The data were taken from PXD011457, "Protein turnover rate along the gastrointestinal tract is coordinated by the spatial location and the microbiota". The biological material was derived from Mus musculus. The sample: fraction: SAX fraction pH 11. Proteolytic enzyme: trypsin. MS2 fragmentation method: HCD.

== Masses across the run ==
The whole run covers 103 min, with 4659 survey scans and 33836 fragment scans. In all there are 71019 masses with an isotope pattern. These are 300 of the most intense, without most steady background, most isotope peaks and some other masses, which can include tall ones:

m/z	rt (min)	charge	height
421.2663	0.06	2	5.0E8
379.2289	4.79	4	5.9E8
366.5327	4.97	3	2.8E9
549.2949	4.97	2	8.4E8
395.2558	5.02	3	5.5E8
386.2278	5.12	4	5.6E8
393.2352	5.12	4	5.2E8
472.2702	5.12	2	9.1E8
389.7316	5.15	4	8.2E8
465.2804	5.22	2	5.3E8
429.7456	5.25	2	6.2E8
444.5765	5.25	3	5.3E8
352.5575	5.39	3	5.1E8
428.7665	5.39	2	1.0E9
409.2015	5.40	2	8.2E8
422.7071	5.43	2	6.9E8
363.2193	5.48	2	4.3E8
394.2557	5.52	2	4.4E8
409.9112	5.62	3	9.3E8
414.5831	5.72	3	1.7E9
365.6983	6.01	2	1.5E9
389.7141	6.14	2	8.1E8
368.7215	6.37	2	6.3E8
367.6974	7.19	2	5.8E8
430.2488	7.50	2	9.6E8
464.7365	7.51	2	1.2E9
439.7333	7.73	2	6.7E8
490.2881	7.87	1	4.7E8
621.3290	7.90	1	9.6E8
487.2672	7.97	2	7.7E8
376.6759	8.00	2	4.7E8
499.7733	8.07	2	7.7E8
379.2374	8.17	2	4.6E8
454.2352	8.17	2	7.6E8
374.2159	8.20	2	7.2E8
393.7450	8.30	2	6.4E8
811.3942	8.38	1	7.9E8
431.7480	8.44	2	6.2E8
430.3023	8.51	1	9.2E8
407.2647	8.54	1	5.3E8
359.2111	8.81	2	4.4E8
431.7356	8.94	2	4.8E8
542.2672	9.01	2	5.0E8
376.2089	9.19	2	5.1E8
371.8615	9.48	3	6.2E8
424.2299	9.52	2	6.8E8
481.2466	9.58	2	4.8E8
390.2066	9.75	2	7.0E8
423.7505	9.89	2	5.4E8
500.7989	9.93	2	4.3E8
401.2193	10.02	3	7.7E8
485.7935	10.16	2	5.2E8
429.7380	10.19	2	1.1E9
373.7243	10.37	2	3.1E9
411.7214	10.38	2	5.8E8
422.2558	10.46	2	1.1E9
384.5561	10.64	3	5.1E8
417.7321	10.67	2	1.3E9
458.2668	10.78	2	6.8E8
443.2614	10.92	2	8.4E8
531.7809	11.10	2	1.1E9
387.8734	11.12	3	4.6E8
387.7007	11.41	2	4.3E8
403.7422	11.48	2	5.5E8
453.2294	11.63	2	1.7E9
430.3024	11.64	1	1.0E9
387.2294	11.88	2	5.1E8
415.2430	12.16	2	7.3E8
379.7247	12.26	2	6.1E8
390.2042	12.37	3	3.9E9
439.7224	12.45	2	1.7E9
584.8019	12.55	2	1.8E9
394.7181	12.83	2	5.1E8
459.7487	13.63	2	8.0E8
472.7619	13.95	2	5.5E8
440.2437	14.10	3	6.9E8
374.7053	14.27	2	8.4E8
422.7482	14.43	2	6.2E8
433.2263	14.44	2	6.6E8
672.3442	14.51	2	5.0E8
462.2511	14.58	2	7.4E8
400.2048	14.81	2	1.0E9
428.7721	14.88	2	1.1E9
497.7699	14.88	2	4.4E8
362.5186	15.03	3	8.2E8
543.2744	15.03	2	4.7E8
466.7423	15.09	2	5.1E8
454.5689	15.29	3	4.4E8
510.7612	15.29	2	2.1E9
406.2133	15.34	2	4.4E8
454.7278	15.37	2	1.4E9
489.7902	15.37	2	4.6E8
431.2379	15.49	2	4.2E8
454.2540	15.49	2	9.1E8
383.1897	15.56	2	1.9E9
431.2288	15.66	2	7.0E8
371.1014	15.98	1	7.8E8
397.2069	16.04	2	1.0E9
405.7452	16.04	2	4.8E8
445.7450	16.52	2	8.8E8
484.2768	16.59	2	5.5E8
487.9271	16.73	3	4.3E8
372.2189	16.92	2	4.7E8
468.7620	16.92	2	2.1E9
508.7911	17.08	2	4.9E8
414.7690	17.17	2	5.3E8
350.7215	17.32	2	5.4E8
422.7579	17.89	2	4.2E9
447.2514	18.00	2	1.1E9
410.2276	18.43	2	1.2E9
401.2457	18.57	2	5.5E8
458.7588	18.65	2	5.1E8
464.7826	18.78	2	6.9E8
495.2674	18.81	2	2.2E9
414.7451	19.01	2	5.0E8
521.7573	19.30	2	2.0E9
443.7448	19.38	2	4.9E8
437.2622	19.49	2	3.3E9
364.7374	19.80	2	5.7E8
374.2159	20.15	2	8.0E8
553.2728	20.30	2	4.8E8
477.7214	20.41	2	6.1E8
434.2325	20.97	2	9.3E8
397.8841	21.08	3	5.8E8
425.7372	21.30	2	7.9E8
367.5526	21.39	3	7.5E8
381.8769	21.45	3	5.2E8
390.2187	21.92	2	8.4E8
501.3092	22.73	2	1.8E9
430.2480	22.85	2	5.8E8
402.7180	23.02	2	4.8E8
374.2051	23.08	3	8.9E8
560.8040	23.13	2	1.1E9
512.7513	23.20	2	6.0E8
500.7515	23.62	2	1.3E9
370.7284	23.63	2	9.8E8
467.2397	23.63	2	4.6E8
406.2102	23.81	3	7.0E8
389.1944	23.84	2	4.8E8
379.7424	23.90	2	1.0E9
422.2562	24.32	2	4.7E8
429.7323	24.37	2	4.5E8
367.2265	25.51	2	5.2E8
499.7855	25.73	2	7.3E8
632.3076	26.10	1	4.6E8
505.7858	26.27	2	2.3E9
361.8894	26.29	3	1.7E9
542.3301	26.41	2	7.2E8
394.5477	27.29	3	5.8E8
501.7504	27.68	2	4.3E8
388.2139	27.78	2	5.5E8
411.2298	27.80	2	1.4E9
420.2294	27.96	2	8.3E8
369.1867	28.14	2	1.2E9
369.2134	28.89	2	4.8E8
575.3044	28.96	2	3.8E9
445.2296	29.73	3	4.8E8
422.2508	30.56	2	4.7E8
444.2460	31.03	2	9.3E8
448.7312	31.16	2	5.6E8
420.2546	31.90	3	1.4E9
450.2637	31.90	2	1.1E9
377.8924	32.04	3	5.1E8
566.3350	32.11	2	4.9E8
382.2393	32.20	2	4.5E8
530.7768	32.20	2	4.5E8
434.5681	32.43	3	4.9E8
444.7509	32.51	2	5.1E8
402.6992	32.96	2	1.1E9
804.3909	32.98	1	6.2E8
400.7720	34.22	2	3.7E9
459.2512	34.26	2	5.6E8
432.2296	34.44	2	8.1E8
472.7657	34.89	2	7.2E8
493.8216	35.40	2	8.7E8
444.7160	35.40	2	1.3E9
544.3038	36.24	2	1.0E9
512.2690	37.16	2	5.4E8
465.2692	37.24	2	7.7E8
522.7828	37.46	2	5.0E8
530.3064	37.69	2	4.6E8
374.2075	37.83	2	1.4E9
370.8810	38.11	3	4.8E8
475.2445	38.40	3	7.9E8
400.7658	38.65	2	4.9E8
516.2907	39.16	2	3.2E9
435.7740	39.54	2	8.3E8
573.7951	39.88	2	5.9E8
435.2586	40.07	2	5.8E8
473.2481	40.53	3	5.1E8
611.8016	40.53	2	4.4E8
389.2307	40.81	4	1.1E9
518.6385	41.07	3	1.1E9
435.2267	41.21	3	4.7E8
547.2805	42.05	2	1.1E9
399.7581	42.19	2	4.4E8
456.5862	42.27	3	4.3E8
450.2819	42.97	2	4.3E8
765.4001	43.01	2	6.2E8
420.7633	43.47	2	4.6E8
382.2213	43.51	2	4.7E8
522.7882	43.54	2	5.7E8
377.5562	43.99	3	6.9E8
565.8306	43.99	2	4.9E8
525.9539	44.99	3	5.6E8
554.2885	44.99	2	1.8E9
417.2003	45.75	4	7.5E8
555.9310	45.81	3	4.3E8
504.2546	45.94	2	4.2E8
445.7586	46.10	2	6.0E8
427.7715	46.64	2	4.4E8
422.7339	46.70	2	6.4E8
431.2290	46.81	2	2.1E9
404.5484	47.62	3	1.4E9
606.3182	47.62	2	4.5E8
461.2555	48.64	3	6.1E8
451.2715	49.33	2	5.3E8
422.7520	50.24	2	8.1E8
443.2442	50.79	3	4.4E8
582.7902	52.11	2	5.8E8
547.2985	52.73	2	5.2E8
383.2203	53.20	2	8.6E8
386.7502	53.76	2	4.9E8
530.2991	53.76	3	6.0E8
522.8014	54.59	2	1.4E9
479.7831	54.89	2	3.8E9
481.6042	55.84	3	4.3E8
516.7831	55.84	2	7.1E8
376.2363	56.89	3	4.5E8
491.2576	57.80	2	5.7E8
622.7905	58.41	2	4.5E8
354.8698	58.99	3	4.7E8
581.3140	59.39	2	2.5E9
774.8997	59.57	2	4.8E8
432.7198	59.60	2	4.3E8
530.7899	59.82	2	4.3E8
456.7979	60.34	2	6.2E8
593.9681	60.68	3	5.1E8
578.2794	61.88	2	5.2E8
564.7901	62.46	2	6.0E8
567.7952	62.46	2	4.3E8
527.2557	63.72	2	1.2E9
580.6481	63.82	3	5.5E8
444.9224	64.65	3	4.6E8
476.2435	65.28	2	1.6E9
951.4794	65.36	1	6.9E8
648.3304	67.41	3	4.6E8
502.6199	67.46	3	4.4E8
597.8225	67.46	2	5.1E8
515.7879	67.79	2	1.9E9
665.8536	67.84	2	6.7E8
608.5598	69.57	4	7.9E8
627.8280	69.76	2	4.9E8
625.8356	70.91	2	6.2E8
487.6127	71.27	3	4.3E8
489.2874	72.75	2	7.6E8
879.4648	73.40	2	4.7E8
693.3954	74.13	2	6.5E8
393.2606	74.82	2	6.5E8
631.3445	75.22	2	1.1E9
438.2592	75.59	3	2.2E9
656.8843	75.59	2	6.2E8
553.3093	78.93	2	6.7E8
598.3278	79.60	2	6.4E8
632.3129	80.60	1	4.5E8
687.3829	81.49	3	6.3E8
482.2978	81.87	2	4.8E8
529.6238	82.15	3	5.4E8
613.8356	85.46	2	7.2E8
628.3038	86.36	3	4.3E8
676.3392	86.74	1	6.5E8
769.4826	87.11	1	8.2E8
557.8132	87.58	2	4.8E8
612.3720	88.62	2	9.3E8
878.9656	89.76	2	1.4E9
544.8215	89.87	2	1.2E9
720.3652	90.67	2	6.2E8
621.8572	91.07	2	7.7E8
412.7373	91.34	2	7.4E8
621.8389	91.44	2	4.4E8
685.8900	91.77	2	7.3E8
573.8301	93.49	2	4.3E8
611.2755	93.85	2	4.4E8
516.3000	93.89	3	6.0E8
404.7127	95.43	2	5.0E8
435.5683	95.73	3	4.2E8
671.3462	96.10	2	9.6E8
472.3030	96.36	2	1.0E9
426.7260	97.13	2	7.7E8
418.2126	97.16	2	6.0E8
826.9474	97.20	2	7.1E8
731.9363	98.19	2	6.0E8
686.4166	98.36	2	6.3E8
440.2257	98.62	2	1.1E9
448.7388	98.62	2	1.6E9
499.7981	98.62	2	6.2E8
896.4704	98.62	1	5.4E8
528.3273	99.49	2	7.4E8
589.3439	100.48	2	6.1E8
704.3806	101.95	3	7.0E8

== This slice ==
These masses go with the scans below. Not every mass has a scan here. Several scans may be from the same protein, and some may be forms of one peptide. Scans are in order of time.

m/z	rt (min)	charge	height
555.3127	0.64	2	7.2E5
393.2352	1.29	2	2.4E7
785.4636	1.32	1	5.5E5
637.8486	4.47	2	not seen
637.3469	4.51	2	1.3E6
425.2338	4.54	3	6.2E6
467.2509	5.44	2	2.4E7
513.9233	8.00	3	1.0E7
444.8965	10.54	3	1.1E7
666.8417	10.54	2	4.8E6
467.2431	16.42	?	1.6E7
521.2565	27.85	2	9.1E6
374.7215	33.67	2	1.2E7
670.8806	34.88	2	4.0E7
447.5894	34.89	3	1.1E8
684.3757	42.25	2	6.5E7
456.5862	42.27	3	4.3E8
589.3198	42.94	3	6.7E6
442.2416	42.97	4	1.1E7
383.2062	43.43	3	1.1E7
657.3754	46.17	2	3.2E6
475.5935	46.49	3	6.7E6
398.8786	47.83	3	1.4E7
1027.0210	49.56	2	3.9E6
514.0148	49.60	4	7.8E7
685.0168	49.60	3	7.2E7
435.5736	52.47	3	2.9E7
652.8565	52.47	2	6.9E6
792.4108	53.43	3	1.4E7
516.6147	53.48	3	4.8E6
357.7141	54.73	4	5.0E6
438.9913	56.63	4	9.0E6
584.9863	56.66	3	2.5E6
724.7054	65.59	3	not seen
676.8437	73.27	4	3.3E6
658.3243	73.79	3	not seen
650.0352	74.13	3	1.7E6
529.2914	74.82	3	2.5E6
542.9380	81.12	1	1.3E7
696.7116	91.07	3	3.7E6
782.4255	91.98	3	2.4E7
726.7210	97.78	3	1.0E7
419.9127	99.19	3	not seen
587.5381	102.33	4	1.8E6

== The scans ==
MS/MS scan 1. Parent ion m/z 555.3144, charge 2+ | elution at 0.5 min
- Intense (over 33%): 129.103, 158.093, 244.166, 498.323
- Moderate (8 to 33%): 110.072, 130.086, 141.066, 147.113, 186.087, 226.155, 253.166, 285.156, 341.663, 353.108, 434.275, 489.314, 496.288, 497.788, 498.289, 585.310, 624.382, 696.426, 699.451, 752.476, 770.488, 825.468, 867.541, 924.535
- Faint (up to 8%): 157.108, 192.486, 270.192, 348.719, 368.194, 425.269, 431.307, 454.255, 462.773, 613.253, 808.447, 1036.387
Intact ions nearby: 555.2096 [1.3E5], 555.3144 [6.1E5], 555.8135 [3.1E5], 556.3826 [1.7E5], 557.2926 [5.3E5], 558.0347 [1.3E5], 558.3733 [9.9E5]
Marked peaks: 110.07 imm H, 129.10 y1-H2O, 130.09 y1-NH3, 147.11 y1, 158.09 a2, 186.09 b2, 285.16 b3, 348.72 y5++, 431.31 y3, 454.26 y7-NH3++, 462.77 y7++, 498.29 y8++, 696.43 y5, 808.45 y6-NH3, 825.47 y6, 924.54 y7
Call: NAVEHQRKK
Confidence: confident, 99%
Source protein: Kinectin (Ktn1, Q61595)

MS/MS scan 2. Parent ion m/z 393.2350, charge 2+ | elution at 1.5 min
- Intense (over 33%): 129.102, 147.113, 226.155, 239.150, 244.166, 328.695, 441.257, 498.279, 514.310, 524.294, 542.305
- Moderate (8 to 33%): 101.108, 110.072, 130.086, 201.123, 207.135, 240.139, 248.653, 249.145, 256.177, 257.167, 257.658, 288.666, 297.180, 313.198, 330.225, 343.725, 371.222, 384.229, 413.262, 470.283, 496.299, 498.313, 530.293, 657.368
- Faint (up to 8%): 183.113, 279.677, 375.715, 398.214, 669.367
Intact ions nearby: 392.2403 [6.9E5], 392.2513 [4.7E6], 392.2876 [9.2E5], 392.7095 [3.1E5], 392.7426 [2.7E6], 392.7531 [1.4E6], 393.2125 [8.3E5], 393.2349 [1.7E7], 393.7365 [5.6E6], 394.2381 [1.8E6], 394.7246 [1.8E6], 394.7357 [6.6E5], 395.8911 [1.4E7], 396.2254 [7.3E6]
Marked peaks: 101.11 imm K, 129.10 y1-H2O, 130.09 y1-NH3, 147.11 y1, 226.16 y2-H2O, 239.15 b2-NH3, 244.17 y2, 256.18 b2, 313.20 b3, 384.23 prec-H2O++, 413.26 a4, 441.26 b4, 514.31 a5, 524.29 b5-H2O, 530.29 y5, 542.31 b5, 669.37 y6-NH3
Call: VRGQTPK
Confidence: confident, 99%
Source protein: Ubiquitin-like FUBI-ribosomal protein eS30 fusion protein (Fau, P62862)

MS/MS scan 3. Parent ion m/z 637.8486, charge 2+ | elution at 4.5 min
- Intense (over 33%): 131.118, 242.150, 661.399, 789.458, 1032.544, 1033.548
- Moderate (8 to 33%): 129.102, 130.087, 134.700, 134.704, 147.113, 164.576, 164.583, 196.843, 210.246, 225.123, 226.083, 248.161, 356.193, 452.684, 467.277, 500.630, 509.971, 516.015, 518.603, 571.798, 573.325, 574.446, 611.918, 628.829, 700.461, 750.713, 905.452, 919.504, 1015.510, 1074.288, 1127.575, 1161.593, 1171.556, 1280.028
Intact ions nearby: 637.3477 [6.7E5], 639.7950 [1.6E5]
Marked peaks: 129.10 y1-H2O, 130.09 y1-NH3, 147.11 y1, 225.12 b2-NH3, 242.15 b2, 356.19 b3, 571.80 y9-H2O++, 628.83 prec-NH3++, 661.40 y5, 789.46 y6, 1015.51 y8-NH3, 1032.54 y8, 1033.55 y8 13C, 1127.58 b9
Call: LQNEQTERKK via the M+1 peak
Confidence: confident, 99%
Source protein: Kinectin (Ktn1, Q61595)

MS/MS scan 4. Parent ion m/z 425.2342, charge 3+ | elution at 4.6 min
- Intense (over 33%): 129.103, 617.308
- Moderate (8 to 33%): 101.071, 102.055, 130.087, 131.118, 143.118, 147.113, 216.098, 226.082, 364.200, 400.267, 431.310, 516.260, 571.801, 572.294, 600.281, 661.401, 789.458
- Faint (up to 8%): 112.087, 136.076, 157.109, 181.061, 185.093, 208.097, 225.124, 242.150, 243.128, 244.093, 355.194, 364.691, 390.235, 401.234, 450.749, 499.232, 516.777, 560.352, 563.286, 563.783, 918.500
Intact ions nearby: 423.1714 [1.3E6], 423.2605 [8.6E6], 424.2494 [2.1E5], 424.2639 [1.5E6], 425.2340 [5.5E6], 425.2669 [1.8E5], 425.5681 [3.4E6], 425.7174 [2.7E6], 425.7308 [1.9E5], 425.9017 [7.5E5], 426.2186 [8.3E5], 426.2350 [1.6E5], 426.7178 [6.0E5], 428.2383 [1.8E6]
Marked peaks: 101.07 imm Q, 102.06 imm E, 112.09 imm R-NH3, 129.10 y1-H2O, 130.09 y1-NH3, 147.11 y1, 225.12 b2-NH3, 242.15 b2, 431.31 y3, 450.75 y7-H2O++, 516.78 y8++, 560.35 y4, 571.80 y9-H2O++, 572.29 y9-NH3++, 661.40 y5, 789.46 y6, 918.50 y7
Call: LQNEQTERKK
Confidence: confident, 99%
Source protein: Kinectin (Ktn1, Q61595)

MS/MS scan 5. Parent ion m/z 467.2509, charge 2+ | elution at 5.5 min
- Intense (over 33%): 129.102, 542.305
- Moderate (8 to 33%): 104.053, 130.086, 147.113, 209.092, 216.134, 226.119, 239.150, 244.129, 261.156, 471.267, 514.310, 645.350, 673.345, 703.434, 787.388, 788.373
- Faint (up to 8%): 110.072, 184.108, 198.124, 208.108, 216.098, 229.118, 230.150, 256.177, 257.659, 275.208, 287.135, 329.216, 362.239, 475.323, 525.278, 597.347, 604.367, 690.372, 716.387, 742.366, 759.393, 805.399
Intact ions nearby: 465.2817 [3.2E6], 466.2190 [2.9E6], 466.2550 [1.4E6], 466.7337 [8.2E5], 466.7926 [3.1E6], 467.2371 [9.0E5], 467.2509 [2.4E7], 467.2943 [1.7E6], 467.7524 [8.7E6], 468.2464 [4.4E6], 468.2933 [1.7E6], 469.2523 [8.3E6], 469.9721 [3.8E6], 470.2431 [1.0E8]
Marked peaks: 104.05 imm M, 129.10 y1-H2O, 130.09 y1-NH3, 147.11 y1, 216.10 internal TN, 239.15 b2-NH3, 244.13 y2-NH3, 256.18 b2, 261.16 y2, 287.14 internal TNA, 471.27 b4, 514.31 a5, 525.28 b5-NH3, 542.31 b5, 645.35 a6, 673.35 b6, 759.39 a7, 787.39 b7
Call: VRTNAMNK
Confidence: confident, 99%
Source protein: Ribosome-recycling factor, mitochondrial (Mrrf, Q9D6S7)
Further peaks fit a co-eluting peptide: TKVEISKK [z=2] - 230.15 b2, 275.21 y2, 329.22 b3, 362.24 y3, 475.32 y4, 604.37 y5, 703.43 y6

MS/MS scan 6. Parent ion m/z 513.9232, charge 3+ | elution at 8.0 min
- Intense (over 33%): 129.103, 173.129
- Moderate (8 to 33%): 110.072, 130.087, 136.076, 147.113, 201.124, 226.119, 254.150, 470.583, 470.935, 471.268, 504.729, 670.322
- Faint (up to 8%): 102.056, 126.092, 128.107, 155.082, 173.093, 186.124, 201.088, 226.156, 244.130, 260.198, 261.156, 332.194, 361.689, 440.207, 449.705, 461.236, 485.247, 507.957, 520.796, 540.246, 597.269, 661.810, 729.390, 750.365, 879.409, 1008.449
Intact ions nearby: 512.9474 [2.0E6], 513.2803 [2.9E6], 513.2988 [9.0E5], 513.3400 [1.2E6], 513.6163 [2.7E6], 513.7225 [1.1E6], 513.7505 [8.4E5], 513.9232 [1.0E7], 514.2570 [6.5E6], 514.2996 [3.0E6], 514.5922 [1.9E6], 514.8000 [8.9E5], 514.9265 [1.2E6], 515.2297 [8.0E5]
Marked peaks: 102.06 imm E, 110.07 imm H, 129.10 y1-H2O, 130.09 y1-NH3, 147.11 y1, 173.09 internal AE-CO, 173.13 a2, 201.09 internal AE, 201.12 b2, 244.13 y2-NH3, 254.15 b3-H2O, 261.16 y2, 332.19 y3, 461.24 y4, 485.25 internal AEQR, 661.81 y11-NH3++, 670.32 y11++
Call: SLAEQRQHEEANK
Confidence: fairly confident, 90%
Source protein: PC4 and SFRS1-interacting protein (Psip1, Q99JF8)

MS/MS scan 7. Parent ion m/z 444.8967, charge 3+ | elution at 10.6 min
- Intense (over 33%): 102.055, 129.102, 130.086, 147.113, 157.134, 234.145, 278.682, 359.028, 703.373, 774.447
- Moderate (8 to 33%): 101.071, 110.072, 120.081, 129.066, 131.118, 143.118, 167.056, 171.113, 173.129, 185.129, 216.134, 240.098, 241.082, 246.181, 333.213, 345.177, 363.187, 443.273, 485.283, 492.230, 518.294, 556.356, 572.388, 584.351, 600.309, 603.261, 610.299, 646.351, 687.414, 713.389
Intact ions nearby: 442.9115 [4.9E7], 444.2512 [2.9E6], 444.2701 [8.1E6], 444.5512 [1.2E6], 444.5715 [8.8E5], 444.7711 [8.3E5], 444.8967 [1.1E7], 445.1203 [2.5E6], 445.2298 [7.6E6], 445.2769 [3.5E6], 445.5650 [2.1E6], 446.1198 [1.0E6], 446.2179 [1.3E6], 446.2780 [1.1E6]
Marked peaks: 101.07 imm Q, 102.06 imm E, 129.10 y1-H2O, 130.09 y1-NH3, 147.11 y1, 216.13 y2-H2O, 234.15 y2, 345.18 y3-H2O, 363.19 y3, 485.28 b4, 492.23 y4, 556.36 a5, 584.35 b5, 603.26 y5-NH3, 610.30 y10++, 713.39 b6
Call: LQRSVEQEESK
Confidence: confident, 99%
Source protein: Kinectin (Ktn1, Q61595)

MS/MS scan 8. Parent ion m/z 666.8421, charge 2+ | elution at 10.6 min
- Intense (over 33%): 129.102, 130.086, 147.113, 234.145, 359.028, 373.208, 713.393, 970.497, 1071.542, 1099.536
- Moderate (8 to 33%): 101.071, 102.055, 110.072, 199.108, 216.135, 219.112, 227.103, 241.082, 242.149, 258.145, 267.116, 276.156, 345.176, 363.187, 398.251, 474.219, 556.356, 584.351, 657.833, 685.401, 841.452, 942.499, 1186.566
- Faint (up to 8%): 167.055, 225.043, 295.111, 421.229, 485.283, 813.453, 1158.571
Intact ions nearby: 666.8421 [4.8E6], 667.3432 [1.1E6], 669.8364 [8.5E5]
The same neutral mass as scan 7, at another charge and at about the same time. Shared peaks include scan 7's b4, b5, b6, y1, y2 and y3.
Marked peaks: 101.07 imm Q, 102.06 imm E, 129.10 y1-H2O, 130.09 y1-NH3, 147.11 y1, 216.14 y2-H2O, 234.15 y2, 242.15 b2, 345.18 y3-H2O, 363.19 y3, 398.25 b3, 421.23 b7++, 474.22 y4-H2O, 485.28 b4, 556.36 a5, 584.35 b5, 657.83 prec-H2O++, 685.40 a6, 713.39 b6, 813.45 a7, 841.45 b7, 942.50 a8, 970.50 b8, 1071.54 a9, 1099.54 b9, 1158.57 a10, 1186.57 b10
Call: LQRSVEQEESK
Confidence: confident, 99%
Source protein: Kinectin (Ktn1, Q61595)

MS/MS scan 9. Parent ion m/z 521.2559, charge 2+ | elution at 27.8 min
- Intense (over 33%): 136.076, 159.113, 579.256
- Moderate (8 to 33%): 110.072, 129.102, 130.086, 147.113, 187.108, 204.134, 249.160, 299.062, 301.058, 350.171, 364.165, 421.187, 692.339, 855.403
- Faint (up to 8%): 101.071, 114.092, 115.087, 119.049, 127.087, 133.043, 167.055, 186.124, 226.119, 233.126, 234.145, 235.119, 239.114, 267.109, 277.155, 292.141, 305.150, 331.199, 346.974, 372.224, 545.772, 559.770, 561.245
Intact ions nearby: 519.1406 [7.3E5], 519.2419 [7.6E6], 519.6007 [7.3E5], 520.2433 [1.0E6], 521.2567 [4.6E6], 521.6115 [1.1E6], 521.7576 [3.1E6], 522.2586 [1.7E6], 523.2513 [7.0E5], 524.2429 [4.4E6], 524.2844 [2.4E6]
Marked peaks: 129.10 y1-H2O, 130.09 y1-NH3, 133.04 imm C(cam), 136.08 imm Y, 147.11 y1, 159.11 a2, 186.12 y2-H2O, 187.11 b2, 204.13 y2, 249.16 internal YL-CO, 277.16 internal YL, 350.17 b3, 364.17 y3, 421.19 y4, 561.25 y6-H2O, 579.26 y6, 692.34 y7, 855.40 y8
Call: SVYLGTGC[+57.0215]GK
Confidence: confident, 99%
Source protein: CDKN2A-interacting protein (Cdkn2aip, Q8BI72)

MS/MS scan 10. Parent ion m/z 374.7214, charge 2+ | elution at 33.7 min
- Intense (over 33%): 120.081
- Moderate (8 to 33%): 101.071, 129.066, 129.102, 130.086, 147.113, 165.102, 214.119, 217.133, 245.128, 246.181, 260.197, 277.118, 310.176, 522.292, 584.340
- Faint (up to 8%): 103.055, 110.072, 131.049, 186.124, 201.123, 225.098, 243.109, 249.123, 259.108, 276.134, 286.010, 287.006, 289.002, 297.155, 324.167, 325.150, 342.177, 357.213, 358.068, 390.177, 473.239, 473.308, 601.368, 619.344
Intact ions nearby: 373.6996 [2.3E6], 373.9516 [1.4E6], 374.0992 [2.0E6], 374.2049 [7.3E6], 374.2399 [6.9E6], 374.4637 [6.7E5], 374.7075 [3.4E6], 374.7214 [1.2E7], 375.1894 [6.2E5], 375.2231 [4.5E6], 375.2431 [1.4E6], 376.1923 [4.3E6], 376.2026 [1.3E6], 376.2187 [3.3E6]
Marked peaks: none
Call: unidentified

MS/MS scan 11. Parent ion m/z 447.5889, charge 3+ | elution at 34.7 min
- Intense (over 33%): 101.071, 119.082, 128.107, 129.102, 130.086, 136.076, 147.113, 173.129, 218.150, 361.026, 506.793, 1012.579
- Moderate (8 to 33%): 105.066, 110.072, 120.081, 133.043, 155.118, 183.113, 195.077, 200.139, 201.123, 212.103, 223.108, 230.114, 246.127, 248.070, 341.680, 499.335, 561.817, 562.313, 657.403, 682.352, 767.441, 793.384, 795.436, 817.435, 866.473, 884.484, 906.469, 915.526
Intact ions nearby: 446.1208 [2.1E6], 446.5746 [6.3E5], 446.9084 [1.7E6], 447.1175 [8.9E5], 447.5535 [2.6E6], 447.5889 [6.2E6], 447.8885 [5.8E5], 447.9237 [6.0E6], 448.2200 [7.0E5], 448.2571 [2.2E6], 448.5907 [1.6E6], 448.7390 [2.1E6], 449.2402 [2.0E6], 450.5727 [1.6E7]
Marked peaks: 101.07 imm Q, 129.10 y1-H2O, 130.09 y1-NH3, 147.11 y1, 173.13 a2, 183.11 b2-H2O, 200.14 y2-H2O, 201.12 b2, 218.15 y2, 506.79 y9++, 561.82 y10-H2O++, 562.31 b10++, 682.35 internal PLDREA, 915.53 y8, 1012.58 y9
Call: VTQPLDREAIAK
Confidence: fairly confident, 90%
Source protein: Cadherin-1 (Cdh1, P09803)

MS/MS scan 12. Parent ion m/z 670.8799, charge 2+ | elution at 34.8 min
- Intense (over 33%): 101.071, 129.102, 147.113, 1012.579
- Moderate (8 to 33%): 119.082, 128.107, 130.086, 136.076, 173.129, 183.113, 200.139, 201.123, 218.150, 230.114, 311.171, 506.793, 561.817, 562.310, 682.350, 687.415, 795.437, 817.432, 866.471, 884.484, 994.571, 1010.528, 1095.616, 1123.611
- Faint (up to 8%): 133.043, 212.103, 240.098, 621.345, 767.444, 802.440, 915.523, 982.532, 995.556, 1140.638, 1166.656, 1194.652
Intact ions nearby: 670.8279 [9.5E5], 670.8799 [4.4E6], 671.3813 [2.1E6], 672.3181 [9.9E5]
Same neutral mass as scan 11, in a different charge state and at about the same time. The peaks in common include scan 11's b2, b10++, y1, y2, y8, y9 and y9++.
Marked peaks: 101.07 imm Q, 129.10 y1-H2O, 130.09 y1-NH3, 147.11 y1, 173.13 a2, 183.11 b2-H2O, 200.14 y2-H2O, 201.12 b2, 212.10 internal TQ-H2O, 218.15 y2, 230.11 internal TQ, 311.17 b3-H2O, 506.79 y9++, 561.82 y10-H2O++, 562.31 b10++, 621.35 y11++, 682.35 internal PLDREA, 687.42 y6, 802.44 y7, 915.52 y8, 982.53 a9, 994.57 y9-H2O, 995.56 y9-NH3, 1010.53 b9, 1012.58 y9, 1095.62 a10, 1123.61 b10, 1140.64 y10, 1166.66 a11, 1194.65 b11
Call: VTQPLDREAIAK
Confidence: confident, 99%
Source protein: Cadherin-1 (Cdh1, P09803)

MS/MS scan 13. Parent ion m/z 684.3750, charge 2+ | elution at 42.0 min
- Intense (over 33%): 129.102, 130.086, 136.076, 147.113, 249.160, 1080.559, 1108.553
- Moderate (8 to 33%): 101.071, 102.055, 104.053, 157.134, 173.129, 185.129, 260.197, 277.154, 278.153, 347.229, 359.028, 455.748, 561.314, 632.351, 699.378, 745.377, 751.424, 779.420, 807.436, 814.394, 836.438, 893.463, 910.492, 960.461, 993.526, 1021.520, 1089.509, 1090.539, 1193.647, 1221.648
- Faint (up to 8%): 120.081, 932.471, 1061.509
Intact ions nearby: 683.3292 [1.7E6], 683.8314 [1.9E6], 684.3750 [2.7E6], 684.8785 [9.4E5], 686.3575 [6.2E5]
Marked peaks: 101.07 imm Q, 120.08 imm F, 129.10 y1-H2O, 130.09 y1-NH3, 136.08 imm Y, 147.11 y1, 249.16 a2, 260.20 y2, 277.15 b2, 347.23 y3, 561.31 b4, 632.35 b5, 751.42 a6, 779.42 b6, 807.44 y8, 836.44 b7, 893.46 b8, 993.53 a9, 1021.52 b9, 1080.56 a10, 1090.54 b10-H2O, 1108.55 b10, 1193.65 a11, 1221.65 b11
Call: IYQRAFGGQSLK
Confidence: confident, 99%
Source protein: Succinate dehydrogenase [ubiquinone] flavoprotein subunit, mitochondrial (Sdha, Q8K2B3)

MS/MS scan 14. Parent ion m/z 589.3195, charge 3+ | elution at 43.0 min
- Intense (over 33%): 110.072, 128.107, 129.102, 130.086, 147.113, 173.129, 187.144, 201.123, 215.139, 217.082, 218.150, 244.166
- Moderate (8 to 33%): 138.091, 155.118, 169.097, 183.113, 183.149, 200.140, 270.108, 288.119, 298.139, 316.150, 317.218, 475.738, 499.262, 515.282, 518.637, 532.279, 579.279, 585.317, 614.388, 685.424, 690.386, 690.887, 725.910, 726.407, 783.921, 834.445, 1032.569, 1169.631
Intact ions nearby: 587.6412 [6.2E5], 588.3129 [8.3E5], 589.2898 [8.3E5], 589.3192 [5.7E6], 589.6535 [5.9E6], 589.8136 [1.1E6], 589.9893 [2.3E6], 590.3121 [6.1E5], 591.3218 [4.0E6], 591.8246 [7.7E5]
Marked peaks: 110.07 imm H, 129.10 y1-H2O, 130.09 y1-NH3, 147.11 y1, 169.10 internal AP, 173.13 a2, 183.11 b2-H2O, 200.14 y2-H2O, 201.12 b2, 217.08 internal TD, 218.15 y2, 270.11 internal TDA-H2O, 288.12 internal TDA, 298.14 b3-H2O, 316.15 b3, 317.22 y3, 585.32 y10++, 690.39 y12++, 690.89 y12++ 13C, 725.91 y13++, 726.41 y13++ 13C, 1032.57 y9, 1169.63 y10
Call: VTDAPIHTTRDELVAK
Confidence: confident, 99%
Source protein: CDKN2A-interacting protein (Cdkn2aip, Q8BI72)

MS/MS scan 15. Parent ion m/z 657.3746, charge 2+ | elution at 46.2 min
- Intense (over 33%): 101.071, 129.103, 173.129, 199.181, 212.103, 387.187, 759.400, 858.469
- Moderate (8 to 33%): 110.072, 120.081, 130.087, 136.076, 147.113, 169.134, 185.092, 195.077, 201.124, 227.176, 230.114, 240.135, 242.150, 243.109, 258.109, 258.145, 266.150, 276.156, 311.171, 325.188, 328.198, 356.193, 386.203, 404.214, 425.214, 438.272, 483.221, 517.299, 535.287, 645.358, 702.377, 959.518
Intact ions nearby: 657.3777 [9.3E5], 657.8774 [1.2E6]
Marked peaks: 101.07 imm Q, 129.10 y1-H2O, 130.09 y1-NH3, 147.11 y1, 173.13 internal TV-CO, 199.18 a2, 201.12 internal TV, 212.10 internal QT-H2O, 227.18 b2, 230.11 internal QT, 242.15 internal IQ, 243.11 internal GGGA, 258.11 internal QE, 258.15 y2-H2O, 276.16 y2, 386.20 y3-H2O, 387.19 y3-NH3, 404.21 y3, 438.27 b4-H2O, 517.30 y4, 535.29 y11-H2O++, 645.36 y6, 702.38 y7, 759.40 y8, 858.47 y9, 959.52 y10
Call: IIQTVGGGAIQEK
Confidence: confident, 99%
Source protein: Ral GTPase-activating protein subunit alpha-2 (Ralgapa2, A3KGS3)

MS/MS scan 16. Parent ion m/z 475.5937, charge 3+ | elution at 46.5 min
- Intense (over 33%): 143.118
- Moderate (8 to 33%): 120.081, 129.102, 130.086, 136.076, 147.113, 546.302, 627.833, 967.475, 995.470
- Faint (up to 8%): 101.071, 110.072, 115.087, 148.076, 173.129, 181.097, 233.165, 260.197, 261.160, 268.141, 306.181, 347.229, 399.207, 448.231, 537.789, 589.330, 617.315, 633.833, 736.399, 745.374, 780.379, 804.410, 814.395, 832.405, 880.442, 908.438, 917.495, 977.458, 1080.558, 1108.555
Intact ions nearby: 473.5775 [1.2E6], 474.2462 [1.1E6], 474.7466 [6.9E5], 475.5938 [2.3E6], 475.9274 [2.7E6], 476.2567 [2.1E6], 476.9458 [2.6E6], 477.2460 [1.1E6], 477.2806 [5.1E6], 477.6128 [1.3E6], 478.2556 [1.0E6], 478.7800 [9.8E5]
Relative to scan 13, the neutral mass is about 57.02 Da heavier. Recurring here: that scan's y1, y2 and y3.
Marked peaks: 101.07 imm Q, 120.08 imm F, 129.10 y1-H2O, 130.09 y1-NH3, 136.08 imm Y, 143.12 a1, 147.11 y1, 260.20 y2, 306.18 a2, 347.23 y3, 448.23 internal YQR, 537.79 y10-NH3++, 546.30 y10++, 589.33 y6, 627.83 y11++, 736.40 y7
Call: [+57.0215]-IYQRAFGGQSLK
Confidence: fairly confident, 90%
Source protein: Succinate dehydrogenase [ubiquinone] flavoprotein subunit, mitochondrial (Sdha, Q8K2B3)

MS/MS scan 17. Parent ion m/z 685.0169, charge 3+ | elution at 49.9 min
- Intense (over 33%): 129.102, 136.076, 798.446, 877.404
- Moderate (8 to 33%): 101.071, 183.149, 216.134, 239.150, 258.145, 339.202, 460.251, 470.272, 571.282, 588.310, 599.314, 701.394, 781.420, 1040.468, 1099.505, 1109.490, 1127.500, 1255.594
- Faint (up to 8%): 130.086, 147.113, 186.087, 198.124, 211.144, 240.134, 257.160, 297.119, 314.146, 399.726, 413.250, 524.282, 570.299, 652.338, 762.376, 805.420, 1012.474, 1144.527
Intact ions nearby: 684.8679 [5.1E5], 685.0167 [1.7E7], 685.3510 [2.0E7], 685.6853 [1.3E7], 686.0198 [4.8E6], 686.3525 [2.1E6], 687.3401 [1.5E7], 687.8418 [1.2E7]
Marked peaks: 101.07 imm Q, 129.10 y1-H2O, 130.09 y1-NH3, 136.08 imm Y, 147.11 y1, 183.15 internal PI-CO, 186.09 internal QG, 198.12 internal SK-H2O, 211.14 internal PI, 216.13 internal SK, 239.15 b2-NH3, 257.16 y2-H2O, 258.15 y2-NH3, 314.15 internal QGQ, 339.20 internal PIQ, 399.73 y7++, 460.25 y4, 470.27 b4, 524.28 internal PIQGQ, 571.28 y5-NH3, 588.31 y5, 599.31 b5, 652.34 internal PIQGQQ, 701.39 y6, 762.38 b6, 781.42 y7-NH3, 798.45 y7, 877.40 b7, 1012.47 a8, 1040.47 b8, 1099.51 a9, 1109.49 b9-H2O, 1127.50 b9, 1255.59 b10
Call: VRVDEYDYSKPIQGQQK
Confidence: confident, 99%
Source protein: Succinate dehydrogenase [ubiquinone] flavoprotein subunit, mitochondrial (Sdha, Q8K2B3)

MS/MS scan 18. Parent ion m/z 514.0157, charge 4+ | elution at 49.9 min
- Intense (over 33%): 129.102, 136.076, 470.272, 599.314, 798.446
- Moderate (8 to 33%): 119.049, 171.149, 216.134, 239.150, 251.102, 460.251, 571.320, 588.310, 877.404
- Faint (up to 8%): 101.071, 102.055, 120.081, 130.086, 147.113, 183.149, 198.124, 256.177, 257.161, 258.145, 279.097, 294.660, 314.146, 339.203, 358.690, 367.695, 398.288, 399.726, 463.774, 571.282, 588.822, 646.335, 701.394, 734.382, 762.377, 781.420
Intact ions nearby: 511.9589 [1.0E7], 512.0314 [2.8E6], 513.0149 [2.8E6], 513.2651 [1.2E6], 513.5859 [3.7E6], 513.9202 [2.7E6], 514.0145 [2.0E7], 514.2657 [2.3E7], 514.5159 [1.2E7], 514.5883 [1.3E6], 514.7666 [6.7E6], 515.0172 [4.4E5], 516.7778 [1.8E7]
The same neutral mass as scan 17, at another charge and at about the same time. The peaks in common include scan 17's b6, b7, y1, y4, y5, y6, y7 and y7++.
Marked peaks: 101.07 imm Q, 102.06 imm E, 120.08 b2-NH3++, 129.10 y1-H2O, 130.09 y1-NH3, 136.08 imm Y, 147.11 y1, 198.12 internal SK-H2O, 216.13 internal SK, 239.15 b2-NH3, 251.10 internal YS, 256.18 b2, 257.16 y2-H2O, 258.15 y2-NH3, 279.10 internal YD, 294.66 y5++, 314.15 internal QGQ, 339.20 internal PIQ, 399.73 y7++, 460.25 y4, 463.77 y8++, 470.27 b4, 571.28 y5-NH3, 571.32 a5, 588.31 y5, 588.82 y10++, 599.31 b5, 646.34 y11++, 701.39 y6, 734.38 a6, 762.38 b6, 781.42 y7-NH3, 798.45 y7, 877.40 b7
Call: VRVDEYDYSKPIQGQQK
Confidence: confident, 99%
Source protein: Succinate dehydrogenase [ubiquinone] flavoprotein subunit, mitochondrial (Sdha, Q8K2B3)

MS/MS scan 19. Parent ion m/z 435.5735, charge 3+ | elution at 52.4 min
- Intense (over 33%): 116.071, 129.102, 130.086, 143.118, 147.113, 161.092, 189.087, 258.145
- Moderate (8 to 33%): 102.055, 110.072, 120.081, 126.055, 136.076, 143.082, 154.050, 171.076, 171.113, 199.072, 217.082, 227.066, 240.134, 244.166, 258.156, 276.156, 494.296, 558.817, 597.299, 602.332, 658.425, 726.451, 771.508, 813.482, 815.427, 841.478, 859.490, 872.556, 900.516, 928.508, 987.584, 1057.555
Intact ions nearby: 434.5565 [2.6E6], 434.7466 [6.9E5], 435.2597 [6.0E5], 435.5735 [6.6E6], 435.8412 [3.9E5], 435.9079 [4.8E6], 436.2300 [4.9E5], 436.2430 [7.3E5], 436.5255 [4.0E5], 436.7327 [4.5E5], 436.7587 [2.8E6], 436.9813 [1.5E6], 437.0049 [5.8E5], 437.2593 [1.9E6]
Marked peaks: 102.06 imm E, 129.10 y1-H2O, 130.09 y1-NH3, 147.11 y1, 161.09 a2, 171.08 b2-H2O, 189.09 b2, 199.07 internal SE-H2O, 217.08 internal SE, 258.15 y2-H2O, 276.16 y2, 494.30 y8++, 558.82 y9++, 602.33 y10++, 658.43 y5, 771.51 y6, 872.56 y7, 987.58 y8
Call: TSEDTIRLIEK
Confidence: confident, 99%
Source protein: Ribosome-recycling factor, mitochondrial (Mrrf, Q9D6S7)

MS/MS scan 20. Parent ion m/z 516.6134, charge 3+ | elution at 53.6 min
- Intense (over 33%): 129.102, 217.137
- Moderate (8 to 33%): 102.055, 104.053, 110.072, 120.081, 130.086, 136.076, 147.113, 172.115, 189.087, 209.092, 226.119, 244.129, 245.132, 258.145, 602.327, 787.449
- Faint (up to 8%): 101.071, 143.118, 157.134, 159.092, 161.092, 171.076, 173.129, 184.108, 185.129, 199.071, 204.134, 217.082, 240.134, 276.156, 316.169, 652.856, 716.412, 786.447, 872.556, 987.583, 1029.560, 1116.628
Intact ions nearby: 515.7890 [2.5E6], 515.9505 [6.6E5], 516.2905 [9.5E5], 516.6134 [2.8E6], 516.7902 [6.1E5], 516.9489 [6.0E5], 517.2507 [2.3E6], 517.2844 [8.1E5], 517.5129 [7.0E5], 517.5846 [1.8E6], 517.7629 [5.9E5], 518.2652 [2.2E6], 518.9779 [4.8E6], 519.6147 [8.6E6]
Against scan 19, this peptide measures about 243.12 Da heavier. Recurring here: that scan's y1, y2, y7, y8 and y10++.
Marked peaks: 102.06 imm E, 129.10 y1-H2O, 130.09 y1-NH3, 147.11 y1, 226.12 b2-H2O, 244.13 b2, 258.15 y2-H2O, 276.16 y2, 602.33 y10++, 652.86 y11++, 872.56 y7, 987.58 y8, 1116.63 y9
Call: DKTSEDTIRLIEK
Confidence: confident, 99%
Source protein: Ribosome-recycling factor, mitochondrial (Mrrf, Q9D6S7)

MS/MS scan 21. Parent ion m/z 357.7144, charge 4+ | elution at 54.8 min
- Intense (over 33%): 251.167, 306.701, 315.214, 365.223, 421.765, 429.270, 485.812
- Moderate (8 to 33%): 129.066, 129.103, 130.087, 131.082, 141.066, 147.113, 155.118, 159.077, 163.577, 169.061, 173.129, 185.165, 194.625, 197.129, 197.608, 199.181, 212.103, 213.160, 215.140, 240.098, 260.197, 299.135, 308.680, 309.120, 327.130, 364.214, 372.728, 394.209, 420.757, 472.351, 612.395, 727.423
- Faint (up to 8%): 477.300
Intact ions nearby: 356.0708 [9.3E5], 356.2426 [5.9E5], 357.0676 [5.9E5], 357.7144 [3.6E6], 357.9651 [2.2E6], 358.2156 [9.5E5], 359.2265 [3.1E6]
Marked peaks: 129.07 internal GA, 129.10 y1-H2O, 130.09 y1-NH3, 147.11 y1, 159.08 a2, 169.06 b2-H2O, 240.10 b3-H2O, 260.20 y2, 306.70 y5-NH3++, 315.21 y5++, 327.13 b4-H2O, 364.21 y6-NH3++, 372.73 y6++, 420.76 y7-NH3++, 429.27 y7++, 477.30 y8-NH3++, 485.81 y8++, 612.40 y5-NH3, 727.42 y6-NH3
Call: EGASILLDGRRIK
Confidence: confident, 99%
Source protein: Methylmalonate-semialdehyde/malonate-semialdehyde dehydrogenase [acylating], mitochondrial (Aldh6a1, Q9EQ20)

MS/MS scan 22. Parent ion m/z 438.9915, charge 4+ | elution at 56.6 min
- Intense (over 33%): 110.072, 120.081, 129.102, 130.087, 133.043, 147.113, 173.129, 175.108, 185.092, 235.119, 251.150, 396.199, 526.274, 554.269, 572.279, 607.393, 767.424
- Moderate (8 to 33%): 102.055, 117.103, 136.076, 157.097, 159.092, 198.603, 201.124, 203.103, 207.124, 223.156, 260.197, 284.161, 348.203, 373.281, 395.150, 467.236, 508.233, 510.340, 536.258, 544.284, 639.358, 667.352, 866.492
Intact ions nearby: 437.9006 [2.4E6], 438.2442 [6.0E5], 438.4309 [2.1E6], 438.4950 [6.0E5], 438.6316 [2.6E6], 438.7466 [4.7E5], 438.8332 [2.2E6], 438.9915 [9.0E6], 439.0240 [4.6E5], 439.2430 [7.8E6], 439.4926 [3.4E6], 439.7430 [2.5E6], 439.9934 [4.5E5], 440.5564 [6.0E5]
Marked peaks: 102.06 a1, 110.07 imm H, 129.10 y1-H2O, 130.09 y1-NH3, 133.04 imm C(cam), 147.11 y1, 173.13 internal SI-CO, 175.11 internal TT-CO, 185.09 internal TT-H2O, 198.60 b3-H2O++, 201.12 internal SI, 203.10 internal TT, 207.12 internal PH-CO, 223.16 internal HI-CO, 235.12 internal PH, 251.15 internal HI, 260.20 y2, 348.20 internal PHI, 373.28 y3, 395.15 internal C[+57.0215]PH, 396.20 b3-H2O, 467.24 b4-H2O, 508.23 internal C[+57.0215]PHI, 510.34 y4, 544.28 a5, 554.27 b5-H2O, 572.28 b5, 607.39 y5, 667.35 b6-H2O, 767.42 y6, 866.49 y7
Call: EQRASITTVC[+57.0215]PHIIK
Confidence: confident, 99%
Source protein: E3 ubiquitin-protein ligase DTX3L (Dtx3l, Q3UIR3)

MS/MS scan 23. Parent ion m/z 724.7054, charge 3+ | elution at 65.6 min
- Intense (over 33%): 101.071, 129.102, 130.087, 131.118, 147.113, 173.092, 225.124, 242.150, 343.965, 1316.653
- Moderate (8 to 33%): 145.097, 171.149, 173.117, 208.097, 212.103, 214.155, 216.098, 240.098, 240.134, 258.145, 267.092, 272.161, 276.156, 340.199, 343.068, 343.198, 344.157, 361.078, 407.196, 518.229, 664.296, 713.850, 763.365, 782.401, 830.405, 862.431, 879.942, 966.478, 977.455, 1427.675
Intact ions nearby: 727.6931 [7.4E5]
Marked peaks: 101.07 imm Q, 129.10 y1-H2O, 130.09 y1-NH3, 145.10 internal TA-CO, 147.11 y1, 173.09 internal TA, 212.10 internal PN, 214.16 a2, 216.10 internal SQ, 225.12 b2-NH3, 242.15 b2, 258.15 y2-H2O, 272.16 internal TAV, 276.16 y2, 340.20 internal PNK, 343.20 b3, 344.16 internal SQQ, 407.20 y3, 518.23 y4-NH3, 664.30 y5, 713.85 y12-H2O++, 763.37 y6, 830.41 y14++, 862.43 y7, 879.94 y15++, 977.46 y8, 1316.65 y11, 1427.68 y12-NH3
Call: LQTAVSQQPNKDVVEQMEK
Confidence: confident, 99%
Source protein: Kinectin (Ktn1, Q61595)

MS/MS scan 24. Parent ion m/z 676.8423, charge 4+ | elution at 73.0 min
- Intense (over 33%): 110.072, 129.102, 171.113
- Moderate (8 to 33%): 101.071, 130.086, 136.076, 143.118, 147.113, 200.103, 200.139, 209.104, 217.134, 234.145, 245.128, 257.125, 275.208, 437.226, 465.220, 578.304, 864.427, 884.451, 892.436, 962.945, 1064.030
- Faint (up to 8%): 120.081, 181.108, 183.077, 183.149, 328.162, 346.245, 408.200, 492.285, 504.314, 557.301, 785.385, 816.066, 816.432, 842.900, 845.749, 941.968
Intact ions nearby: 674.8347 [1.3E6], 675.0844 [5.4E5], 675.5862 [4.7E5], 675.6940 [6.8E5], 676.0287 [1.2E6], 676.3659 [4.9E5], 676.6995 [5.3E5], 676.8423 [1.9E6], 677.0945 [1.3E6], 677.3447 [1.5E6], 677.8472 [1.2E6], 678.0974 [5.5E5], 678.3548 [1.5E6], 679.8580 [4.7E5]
Marked peaks: 101.07 imm Q, 110.07 imm H, 120.08 imm F, 129.10 y1-H2O, 130.09 y1-NH3, 136.08 imm Y, 143.12 a2, 147.11 y1, 171.11 b2, 181.11 internal AH-CO, 200.10 internal AQ, 200.14 internal AK, 209.10 internal AH, 217.13 internal PF-CO, 245.13 internal PF, 257.13 internal GAQ, 275.21 y2, 328.16 internal GAQA, 346.25 y3, 408.20 internal AQAH, 504.31 y5, 578.30 b6, 785.39 y13++, 842.90 y14++, 864.43 y23+++, 892.44 y15++, 941.97 y16++, 962.95 b17++, 1064.03 y18++
Call: LGAQAHPFVVDC[+57.0215]SQREEIYSAAKK
Confidence: confident, 99%
Source protein: Estradiol 17-beta-dehydrogenase 11 (Hsd17b11, Q9EQ06)

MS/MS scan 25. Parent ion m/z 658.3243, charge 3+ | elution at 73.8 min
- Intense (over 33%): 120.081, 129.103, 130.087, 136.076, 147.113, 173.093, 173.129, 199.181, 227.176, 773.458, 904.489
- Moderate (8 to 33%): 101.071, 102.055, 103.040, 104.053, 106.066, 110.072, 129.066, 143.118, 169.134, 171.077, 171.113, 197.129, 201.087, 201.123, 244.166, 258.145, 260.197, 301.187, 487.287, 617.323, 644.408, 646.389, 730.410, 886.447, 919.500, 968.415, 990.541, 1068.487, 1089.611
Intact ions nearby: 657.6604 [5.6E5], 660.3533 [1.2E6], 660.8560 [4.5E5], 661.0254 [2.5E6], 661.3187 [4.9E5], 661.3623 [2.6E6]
Marked peaks: 102.06 imm E, 104.05 imm M, 129.10 y1-H2O, 130.09 y1-NH3, 136.08 imm Y, 147.11 y1, 173.09 a2, 201.09 b2, 260.20 y2, 644.41 y5, 773.46 y6, 904.49 y7, 968.42 b8
Call: AEMERSTYVMEVRELK via the M+2 peak
Confidence: fairly confident, 90%
Source protein: Kinectin (Ktn1, Q61595)

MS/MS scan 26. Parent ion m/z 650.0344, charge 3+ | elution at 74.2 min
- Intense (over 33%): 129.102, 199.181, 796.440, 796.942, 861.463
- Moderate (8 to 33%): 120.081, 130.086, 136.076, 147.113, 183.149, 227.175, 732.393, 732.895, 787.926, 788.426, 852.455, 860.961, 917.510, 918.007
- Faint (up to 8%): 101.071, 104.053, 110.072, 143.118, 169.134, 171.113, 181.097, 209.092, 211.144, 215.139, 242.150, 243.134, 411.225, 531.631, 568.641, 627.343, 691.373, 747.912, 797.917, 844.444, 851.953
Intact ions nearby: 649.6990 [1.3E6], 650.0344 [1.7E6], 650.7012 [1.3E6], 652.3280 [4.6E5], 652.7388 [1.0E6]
Marked peaks: 101.07 imm Q, 129.10 y1-H2O, 130.09 y1-NH3, 136.08 imm Y, 143.12 internal AV-CO, 147.11 y1, 171.11 internal AV, 183.15 internal PI-CO, 199.18 a2, 211.14 internal PI, 215.14 internal IE-CO, 227.18 b2, 242.15 internal IQ, 243.13 internal IE, 411.23 y3, 627.34 y10++, 691.37 y11++, 747.91 y12++, 787.93 y13-NH3++, 788.43 y13-NH3++ 13C, 796.44 y13++, 796.94 y13++ 13C, 851.95 y14-H2O++, 852.46 y14-NH3++, 860.96 y14++, 861.46 y14++ 13C, 917.51 y15++, 918.01 y15++ 13C
Call: IIEPIQSRC[+57.0215]AVLRYTK via the M+1 peak
Confidence: confident, 99%
Source protein: Replication factor C subunit 2 (Rfc2, Q9WUK4)

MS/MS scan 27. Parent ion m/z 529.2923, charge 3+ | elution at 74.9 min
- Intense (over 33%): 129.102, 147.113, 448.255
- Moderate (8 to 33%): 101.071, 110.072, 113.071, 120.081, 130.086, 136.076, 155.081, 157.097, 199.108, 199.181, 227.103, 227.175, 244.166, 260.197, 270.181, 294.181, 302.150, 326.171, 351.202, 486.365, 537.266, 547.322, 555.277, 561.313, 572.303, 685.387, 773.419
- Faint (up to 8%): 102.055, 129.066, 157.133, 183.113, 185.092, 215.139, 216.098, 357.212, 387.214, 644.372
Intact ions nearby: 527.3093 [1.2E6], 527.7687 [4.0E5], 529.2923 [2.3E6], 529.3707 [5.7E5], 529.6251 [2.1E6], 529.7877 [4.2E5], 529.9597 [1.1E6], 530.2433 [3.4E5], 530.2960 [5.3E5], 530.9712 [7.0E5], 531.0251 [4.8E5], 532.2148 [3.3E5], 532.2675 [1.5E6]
Marked peaks: 101.07 imm Q, 102.06 imm E, 120.08 imm F, 129.10 y1-H2O, 130.09 y1-NH3, 147.11 y1, 155.08 internal PG, 199.11 internal PE-CO, 216.10 internal TN, 227.10 internal PE, 294.18 y2, 302.15 internal PGF, 326.17 internal PEV, 351.20 y3, 357.21 b3, 387.21 y7++, 448.26 y4, 547.32 y5, 555.28 b5-NH3, 572.30 b5, 685.39 b6, 773.42 y7
Call: KVETNLQPEVPGFK
Confidence: confident, 99%
Source protein: Nucleolar protein 11 (Nol11, Q8BJW5)

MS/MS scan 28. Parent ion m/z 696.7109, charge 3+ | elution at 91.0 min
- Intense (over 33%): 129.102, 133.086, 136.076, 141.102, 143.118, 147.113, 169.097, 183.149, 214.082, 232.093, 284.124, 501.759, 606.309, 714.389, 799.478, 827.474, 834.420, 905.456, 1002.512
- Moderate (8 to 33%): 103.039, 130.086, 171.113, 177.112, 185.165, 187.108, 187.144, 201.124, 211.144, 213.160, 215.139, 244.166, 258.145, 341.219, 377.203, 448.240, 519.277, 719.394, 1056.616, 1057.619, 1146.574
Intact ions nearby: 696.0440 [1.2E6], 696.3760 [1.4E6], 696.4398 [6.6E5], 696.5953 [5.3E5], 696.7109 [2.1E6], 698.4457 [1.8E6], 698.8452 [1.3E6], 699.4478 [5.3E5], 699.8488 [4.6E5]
Marked peaks: 129.10 y1-H2O, 130.09 y1-NH3, 147.11 y1, 258.15 y2-H2O, 284.12 internal PAD, 377.20 y3, 448.24 y4, 501.76 y10++, 519.28 y5, 606.31 y6, 714.39 b7, 719.39 y7, 799.48 a8, 827.47 b8, 834.42 y8, 905.46 y9, 1002.51 y10, 1146.57 y12
Call: GQGRTLTLLGSPADISAATEK via the M+2 peak
Confidence: confident, 99%
Source protein: E3 ubiquitin-protein ligase DTX3L (Dtx3l, Q3UIR3)

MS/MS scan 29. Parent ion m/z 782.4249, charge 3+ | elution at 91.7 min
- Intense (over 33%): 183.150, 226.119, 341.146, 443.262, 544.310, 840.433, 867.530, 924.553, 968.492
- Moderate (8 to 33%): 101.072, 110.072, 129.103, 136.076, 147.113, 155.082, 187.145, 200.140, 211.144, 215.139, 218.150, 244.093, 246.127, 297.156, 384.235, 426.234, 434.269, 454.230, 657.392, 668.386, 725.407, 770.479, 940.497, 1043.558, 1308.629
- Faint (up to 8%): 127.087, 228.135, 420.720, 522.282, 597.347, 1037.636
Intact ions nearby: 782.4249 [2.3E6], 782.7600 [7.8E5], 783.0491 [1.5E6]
Marked peaks: 101.07 imm Q, 127.09 internal PG-CO, 129.10 y1-H2O, 147.11 y1, 155.08 internal PG, 183.15 internal PL-CO, 187.15 internal IT-CO, 200.14 a2, 211.14 internal PL, 215.14 internal IT, 218.15 y2, 226.12 internal QP, 228.14 b2, 244.09 internal DQ, 297.16 internal PQA, 341.15 internal DQP, 384.24 b3, 420.72 b8++, 426.23 y4-NH3, 434.27 y8++, 443.26 y4, 454.23 internal PGADL, 544.31 y5, 597.35 b5, 657.39 y6, 668.39 b6, 725.41 b7, 770.48 y7, 840.43 b8, 867.53 y8, 924.55 y9, 940.50 a9, 968.49 b9, 1037.64 y10, 1308.63 b13
Call: NLRVNAGDQPGADLGPLITPQAK
Confidence: confident, 99%
Source protein: Methylmalonate-semialdehyde/malonate-semialdehyde dehydrogenase [acylating], mitochondrial (Aldh6a1, Q9EQ20)

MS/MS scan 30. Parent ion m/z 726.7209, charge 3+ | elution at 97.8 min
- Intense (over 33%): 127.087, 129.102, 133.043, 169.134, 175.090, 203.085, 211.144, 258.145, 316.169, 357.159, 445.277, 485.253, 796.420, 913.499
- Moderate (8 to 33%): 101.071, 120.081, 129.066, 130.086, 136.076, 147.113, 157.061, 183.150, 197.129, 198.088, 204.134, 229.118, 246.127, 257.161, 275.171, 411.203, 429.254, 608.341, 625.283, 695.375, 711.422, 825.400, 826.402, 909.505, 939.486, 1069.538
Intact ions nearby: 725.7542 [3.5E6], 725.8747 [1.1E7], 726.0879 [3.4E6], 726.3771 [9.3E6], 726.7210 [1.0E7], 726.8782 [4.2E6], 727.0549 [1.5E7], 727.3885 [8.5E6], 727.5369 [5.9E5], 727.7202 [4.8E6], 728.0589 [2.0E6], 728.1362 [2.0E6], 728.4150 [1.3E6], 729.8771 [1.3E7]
Marked peaks: 101.07 imm Q, 129.10 y1-H2O, 130.09 y1-NH3, 133.04 imm C(cam), 136.08 imm Y, 147.11 y1, 169.13 internal PV-CO, 175.09 a2, 197.13 internal PV, 203.09 b2, 257.16 y2-H2O, 258.15 y2-NH3, 275.17 y2, 316.17 b3, 357.16 internal PVC[+57.0215], 429.25 b4, 445.28 y4, 485.25 internal KPVC[+57.0215], 608.34 y5, 695.38 y6, 796.42 y7, 909.51 y8, 913.50 b8, 1069.54 y9
Call: AMLIKPVC[+57.0215]PVC[+57.0215]LTSYGIQK
Confidence: confident, 99%
Source protein: E3 ubiquitin-protein ligase DTX3L (Dtx3l, Q3UIR3)

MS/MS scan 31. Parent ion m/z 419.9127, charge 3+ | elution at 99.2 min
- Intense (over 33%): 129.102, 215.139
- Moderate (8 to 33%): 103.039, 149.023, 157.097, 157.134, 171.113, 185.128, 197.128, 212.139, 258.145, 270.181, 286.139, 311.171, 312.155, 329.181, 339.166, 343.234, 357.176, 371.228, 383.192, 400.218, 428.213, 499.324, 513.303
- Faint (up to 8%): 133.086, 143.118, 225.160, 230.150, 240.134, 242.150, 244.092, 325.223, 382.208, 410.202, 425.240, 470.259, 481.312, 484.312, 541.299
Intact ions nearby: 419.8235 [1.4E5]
Marked peaks: none
Call: unknown

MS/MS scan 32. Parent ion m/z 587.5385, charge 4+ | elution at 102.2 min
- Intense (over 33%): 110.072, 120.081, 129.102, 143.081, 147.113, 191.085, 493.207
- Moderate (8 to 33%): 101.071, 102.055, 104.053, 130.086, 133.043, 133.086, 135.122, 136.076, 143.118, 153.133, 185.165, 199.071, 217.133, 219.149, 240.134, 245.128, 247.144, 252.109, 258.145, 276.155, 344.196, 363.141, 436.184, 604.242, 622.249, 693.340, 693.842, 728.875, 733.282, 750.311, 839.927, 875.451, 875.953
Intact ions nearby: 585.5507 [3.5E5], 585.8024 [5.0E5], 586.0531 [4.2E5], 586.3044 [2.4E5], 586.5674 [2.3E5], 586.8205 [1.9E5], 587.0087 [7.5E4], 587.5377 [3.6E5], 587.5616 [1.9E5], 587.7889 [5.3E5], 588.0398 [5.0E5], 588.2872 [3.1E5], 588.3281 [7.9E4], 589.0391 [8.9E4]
Marked peaks: 101.07 imm Q, 102.06 imm E, 104.05 imm M, 110.07 imm H, 120.08 imm F, 129.10 y1-H2O, 130.09 y1-NH3, 133.04 imm C(cam), 143.08 internal AA, 147.11 y1, 191.09 a2, 219.15 internal VF-CO, 247.14 internal VF, 252.11 internal NH, 258.15 y2-H2O, 276.16 y2, 436.18 y3, 493.21 y4, 604.24 y5-H2O, 622.25 y5, 693.34 b13++, 693.84 b13++ 13C, 733.28 y6-NH3, 750.31 y6, 839.93 y15++, 875.45 y16++, 875.95 y16++ 13C
Call: SMQNHAAVFRVGSVLQEGC[+57.0215]EK
Confidence: fairly confident, 90%
Source protein: Succinate dehydrogenase [ubiquinone] flavoprotein subunit, mitochondrial (Sdha, Q8K2B3)

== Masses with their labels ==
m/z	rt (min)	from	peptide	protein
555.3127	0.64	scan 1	NAVEHQRKK	Ktn1
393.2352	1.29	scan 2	VRGQTPK	Fau
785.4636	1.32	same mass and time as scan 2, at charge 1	VRGQTPK	Fau
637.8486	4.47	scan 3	LQNEQTERKK via the M+1 peak	Ktn1
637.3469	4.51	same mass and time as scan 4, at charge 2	LQNEQTERKK	Ktn1
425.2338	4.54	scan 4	LQNEQTERKK	Ktn1
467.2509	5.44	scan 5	VRTNAMNK	Mrrf
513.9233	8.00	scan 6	SLAEQRQHEEANK	Psip1
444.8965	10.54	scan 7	LQRSVEQEESK	Ktn1
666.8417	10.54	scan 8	LQRSVEQEESK	Ktn1
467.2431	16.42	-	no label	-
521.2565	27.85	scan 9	SVYLGTGC[+57.0215]GK	Cdkn2aip
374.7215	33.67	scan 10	no label	-
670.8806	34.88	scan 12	VTQPLDREAIAK	Cdh1
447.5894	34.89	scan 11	VTQPLDREAIAK	Cdh1
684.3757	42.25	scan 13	IYQRAFGGQSLK	Sdha
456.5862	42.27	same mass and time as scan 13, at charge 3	IYQRAFGGQSLK	Sdha
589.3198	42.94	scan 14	VTDAPIHTTRDELVAK	Cdkn2aip
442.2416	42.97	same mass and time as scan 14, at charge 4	VTDAPIHTTRDELVAK	Cdkn2aip
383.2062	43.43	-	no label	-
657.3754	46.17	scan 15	IIQTVGGGAIQEK	Ralgapa2
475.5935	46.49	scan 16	[+57.0215]-IYQRAFGGQSLK	Sdha
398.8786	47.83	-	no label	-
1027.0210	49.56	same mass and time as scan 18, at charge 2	VRVDEYDYSKPIQGQQK	Sdha
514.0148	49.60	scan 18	VRVDEYDYSKPIQGQQK	Sdha
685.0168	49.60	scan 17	VRVDEYDYSKPIQGQQK	Sdha
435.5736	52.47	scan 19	TSEDTIRLIEK	Mrrf
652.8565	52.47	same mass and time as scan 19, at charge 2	TSEDTIRLIEK	Mrrf
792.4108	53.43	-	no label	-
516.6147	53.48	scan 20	DKTSEDTIRLIEK	Mrrf
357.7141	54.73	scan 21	EGASILLDGRRIK	Aldh6a1
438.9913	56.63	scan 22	EQRASITTVC[+57.0215]PHIIK	Dtx3l
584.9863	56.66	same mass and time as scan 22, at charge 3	EQRASITTVC[+57.0215]PHIIK	Dtx3l
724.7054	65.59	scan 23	LQTAVSQQPNKDVVEQMEK	Ktn1
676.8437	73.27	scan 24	LGAQAHPFVVDC[+57.0215]SQREEIYSAAKK	Hsd17b11
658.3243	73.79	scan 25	AEMERSTYVMEVRELK via the M+2 peak	Ktn1
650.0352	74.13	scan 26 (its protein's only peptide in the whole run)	IIEPIQSRC[+57.0215]AVLRYTK via the M+1 peak	Rfc2 (rests on one peptide)
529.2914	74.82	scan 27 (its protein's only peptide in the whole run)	KVETNLQPEVPGFK	Nol11 (rests on one peptide)
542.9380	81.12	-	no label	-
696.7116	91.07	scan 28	GQGRTLTLLGSPADISAATEK via the M+2 peak	Dtx3l
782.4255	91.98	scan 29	NLRVNAGDQPGADLGPLITPQAK	Aldh6a1
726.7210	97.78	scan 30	AMLIKPVC[+57.0215]PVC[+57.0215]LTSYGIQK	Dtx3l
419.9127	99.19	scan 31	no label	-
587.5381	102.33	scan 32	SMQNHAAVFRVGSVLQEGC[+57.0215]EK	Sdha

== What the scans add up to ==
- Scans 1, 3, 4, 7, 8, 23 and 25: 5 peptides of Kinectin (Ktn1, Q61595). These scans cover residues 720-738, 996-1004, 1129-1139, 1192-1207 and 1245-1254 of its 1327 residues.
- Scans 5, 19 and 20: 3 peptides of Ribosome-recycling factor, mitochondrial (Mrrf, Q9D6S7). These scans cover residues 211-218 and 224-236 of its 262 residues.
- Scans 9 and 14: 2 peptides of CDKN2A-interacting protein (Cdkn2aip, Q8BI72). These scans cover residues 102-117 and 492-501 of its 563 residues.
- Scans 13, 16, 17, 18 and 32: 3 peptides of Succinate dehydrogenase [ubiquinone] flavoprotein subunit, mitochondrial (Sdha, Q8K2B3). These scans cover residues 168-179, 518-538 and 599-615 of its 664 residues.
- Scans 21 and 29: 2 peptides of Methylmalonate-semialdehyde/malonate-semialdehyde dehydrogenase [acylating], mitochondrial (Aldh6a1, Q9EQ20). These scans cover residues 342-364 and 377-389 of its 535 residues.
- Scans 22, 28 and 30: 3 peptides of E3 ubiquitin-protein ligase DTX3L (Dtx3l, Q3UIR3). These scans cover residues 162-176, 341-361 and 597-615 of its 748 residues.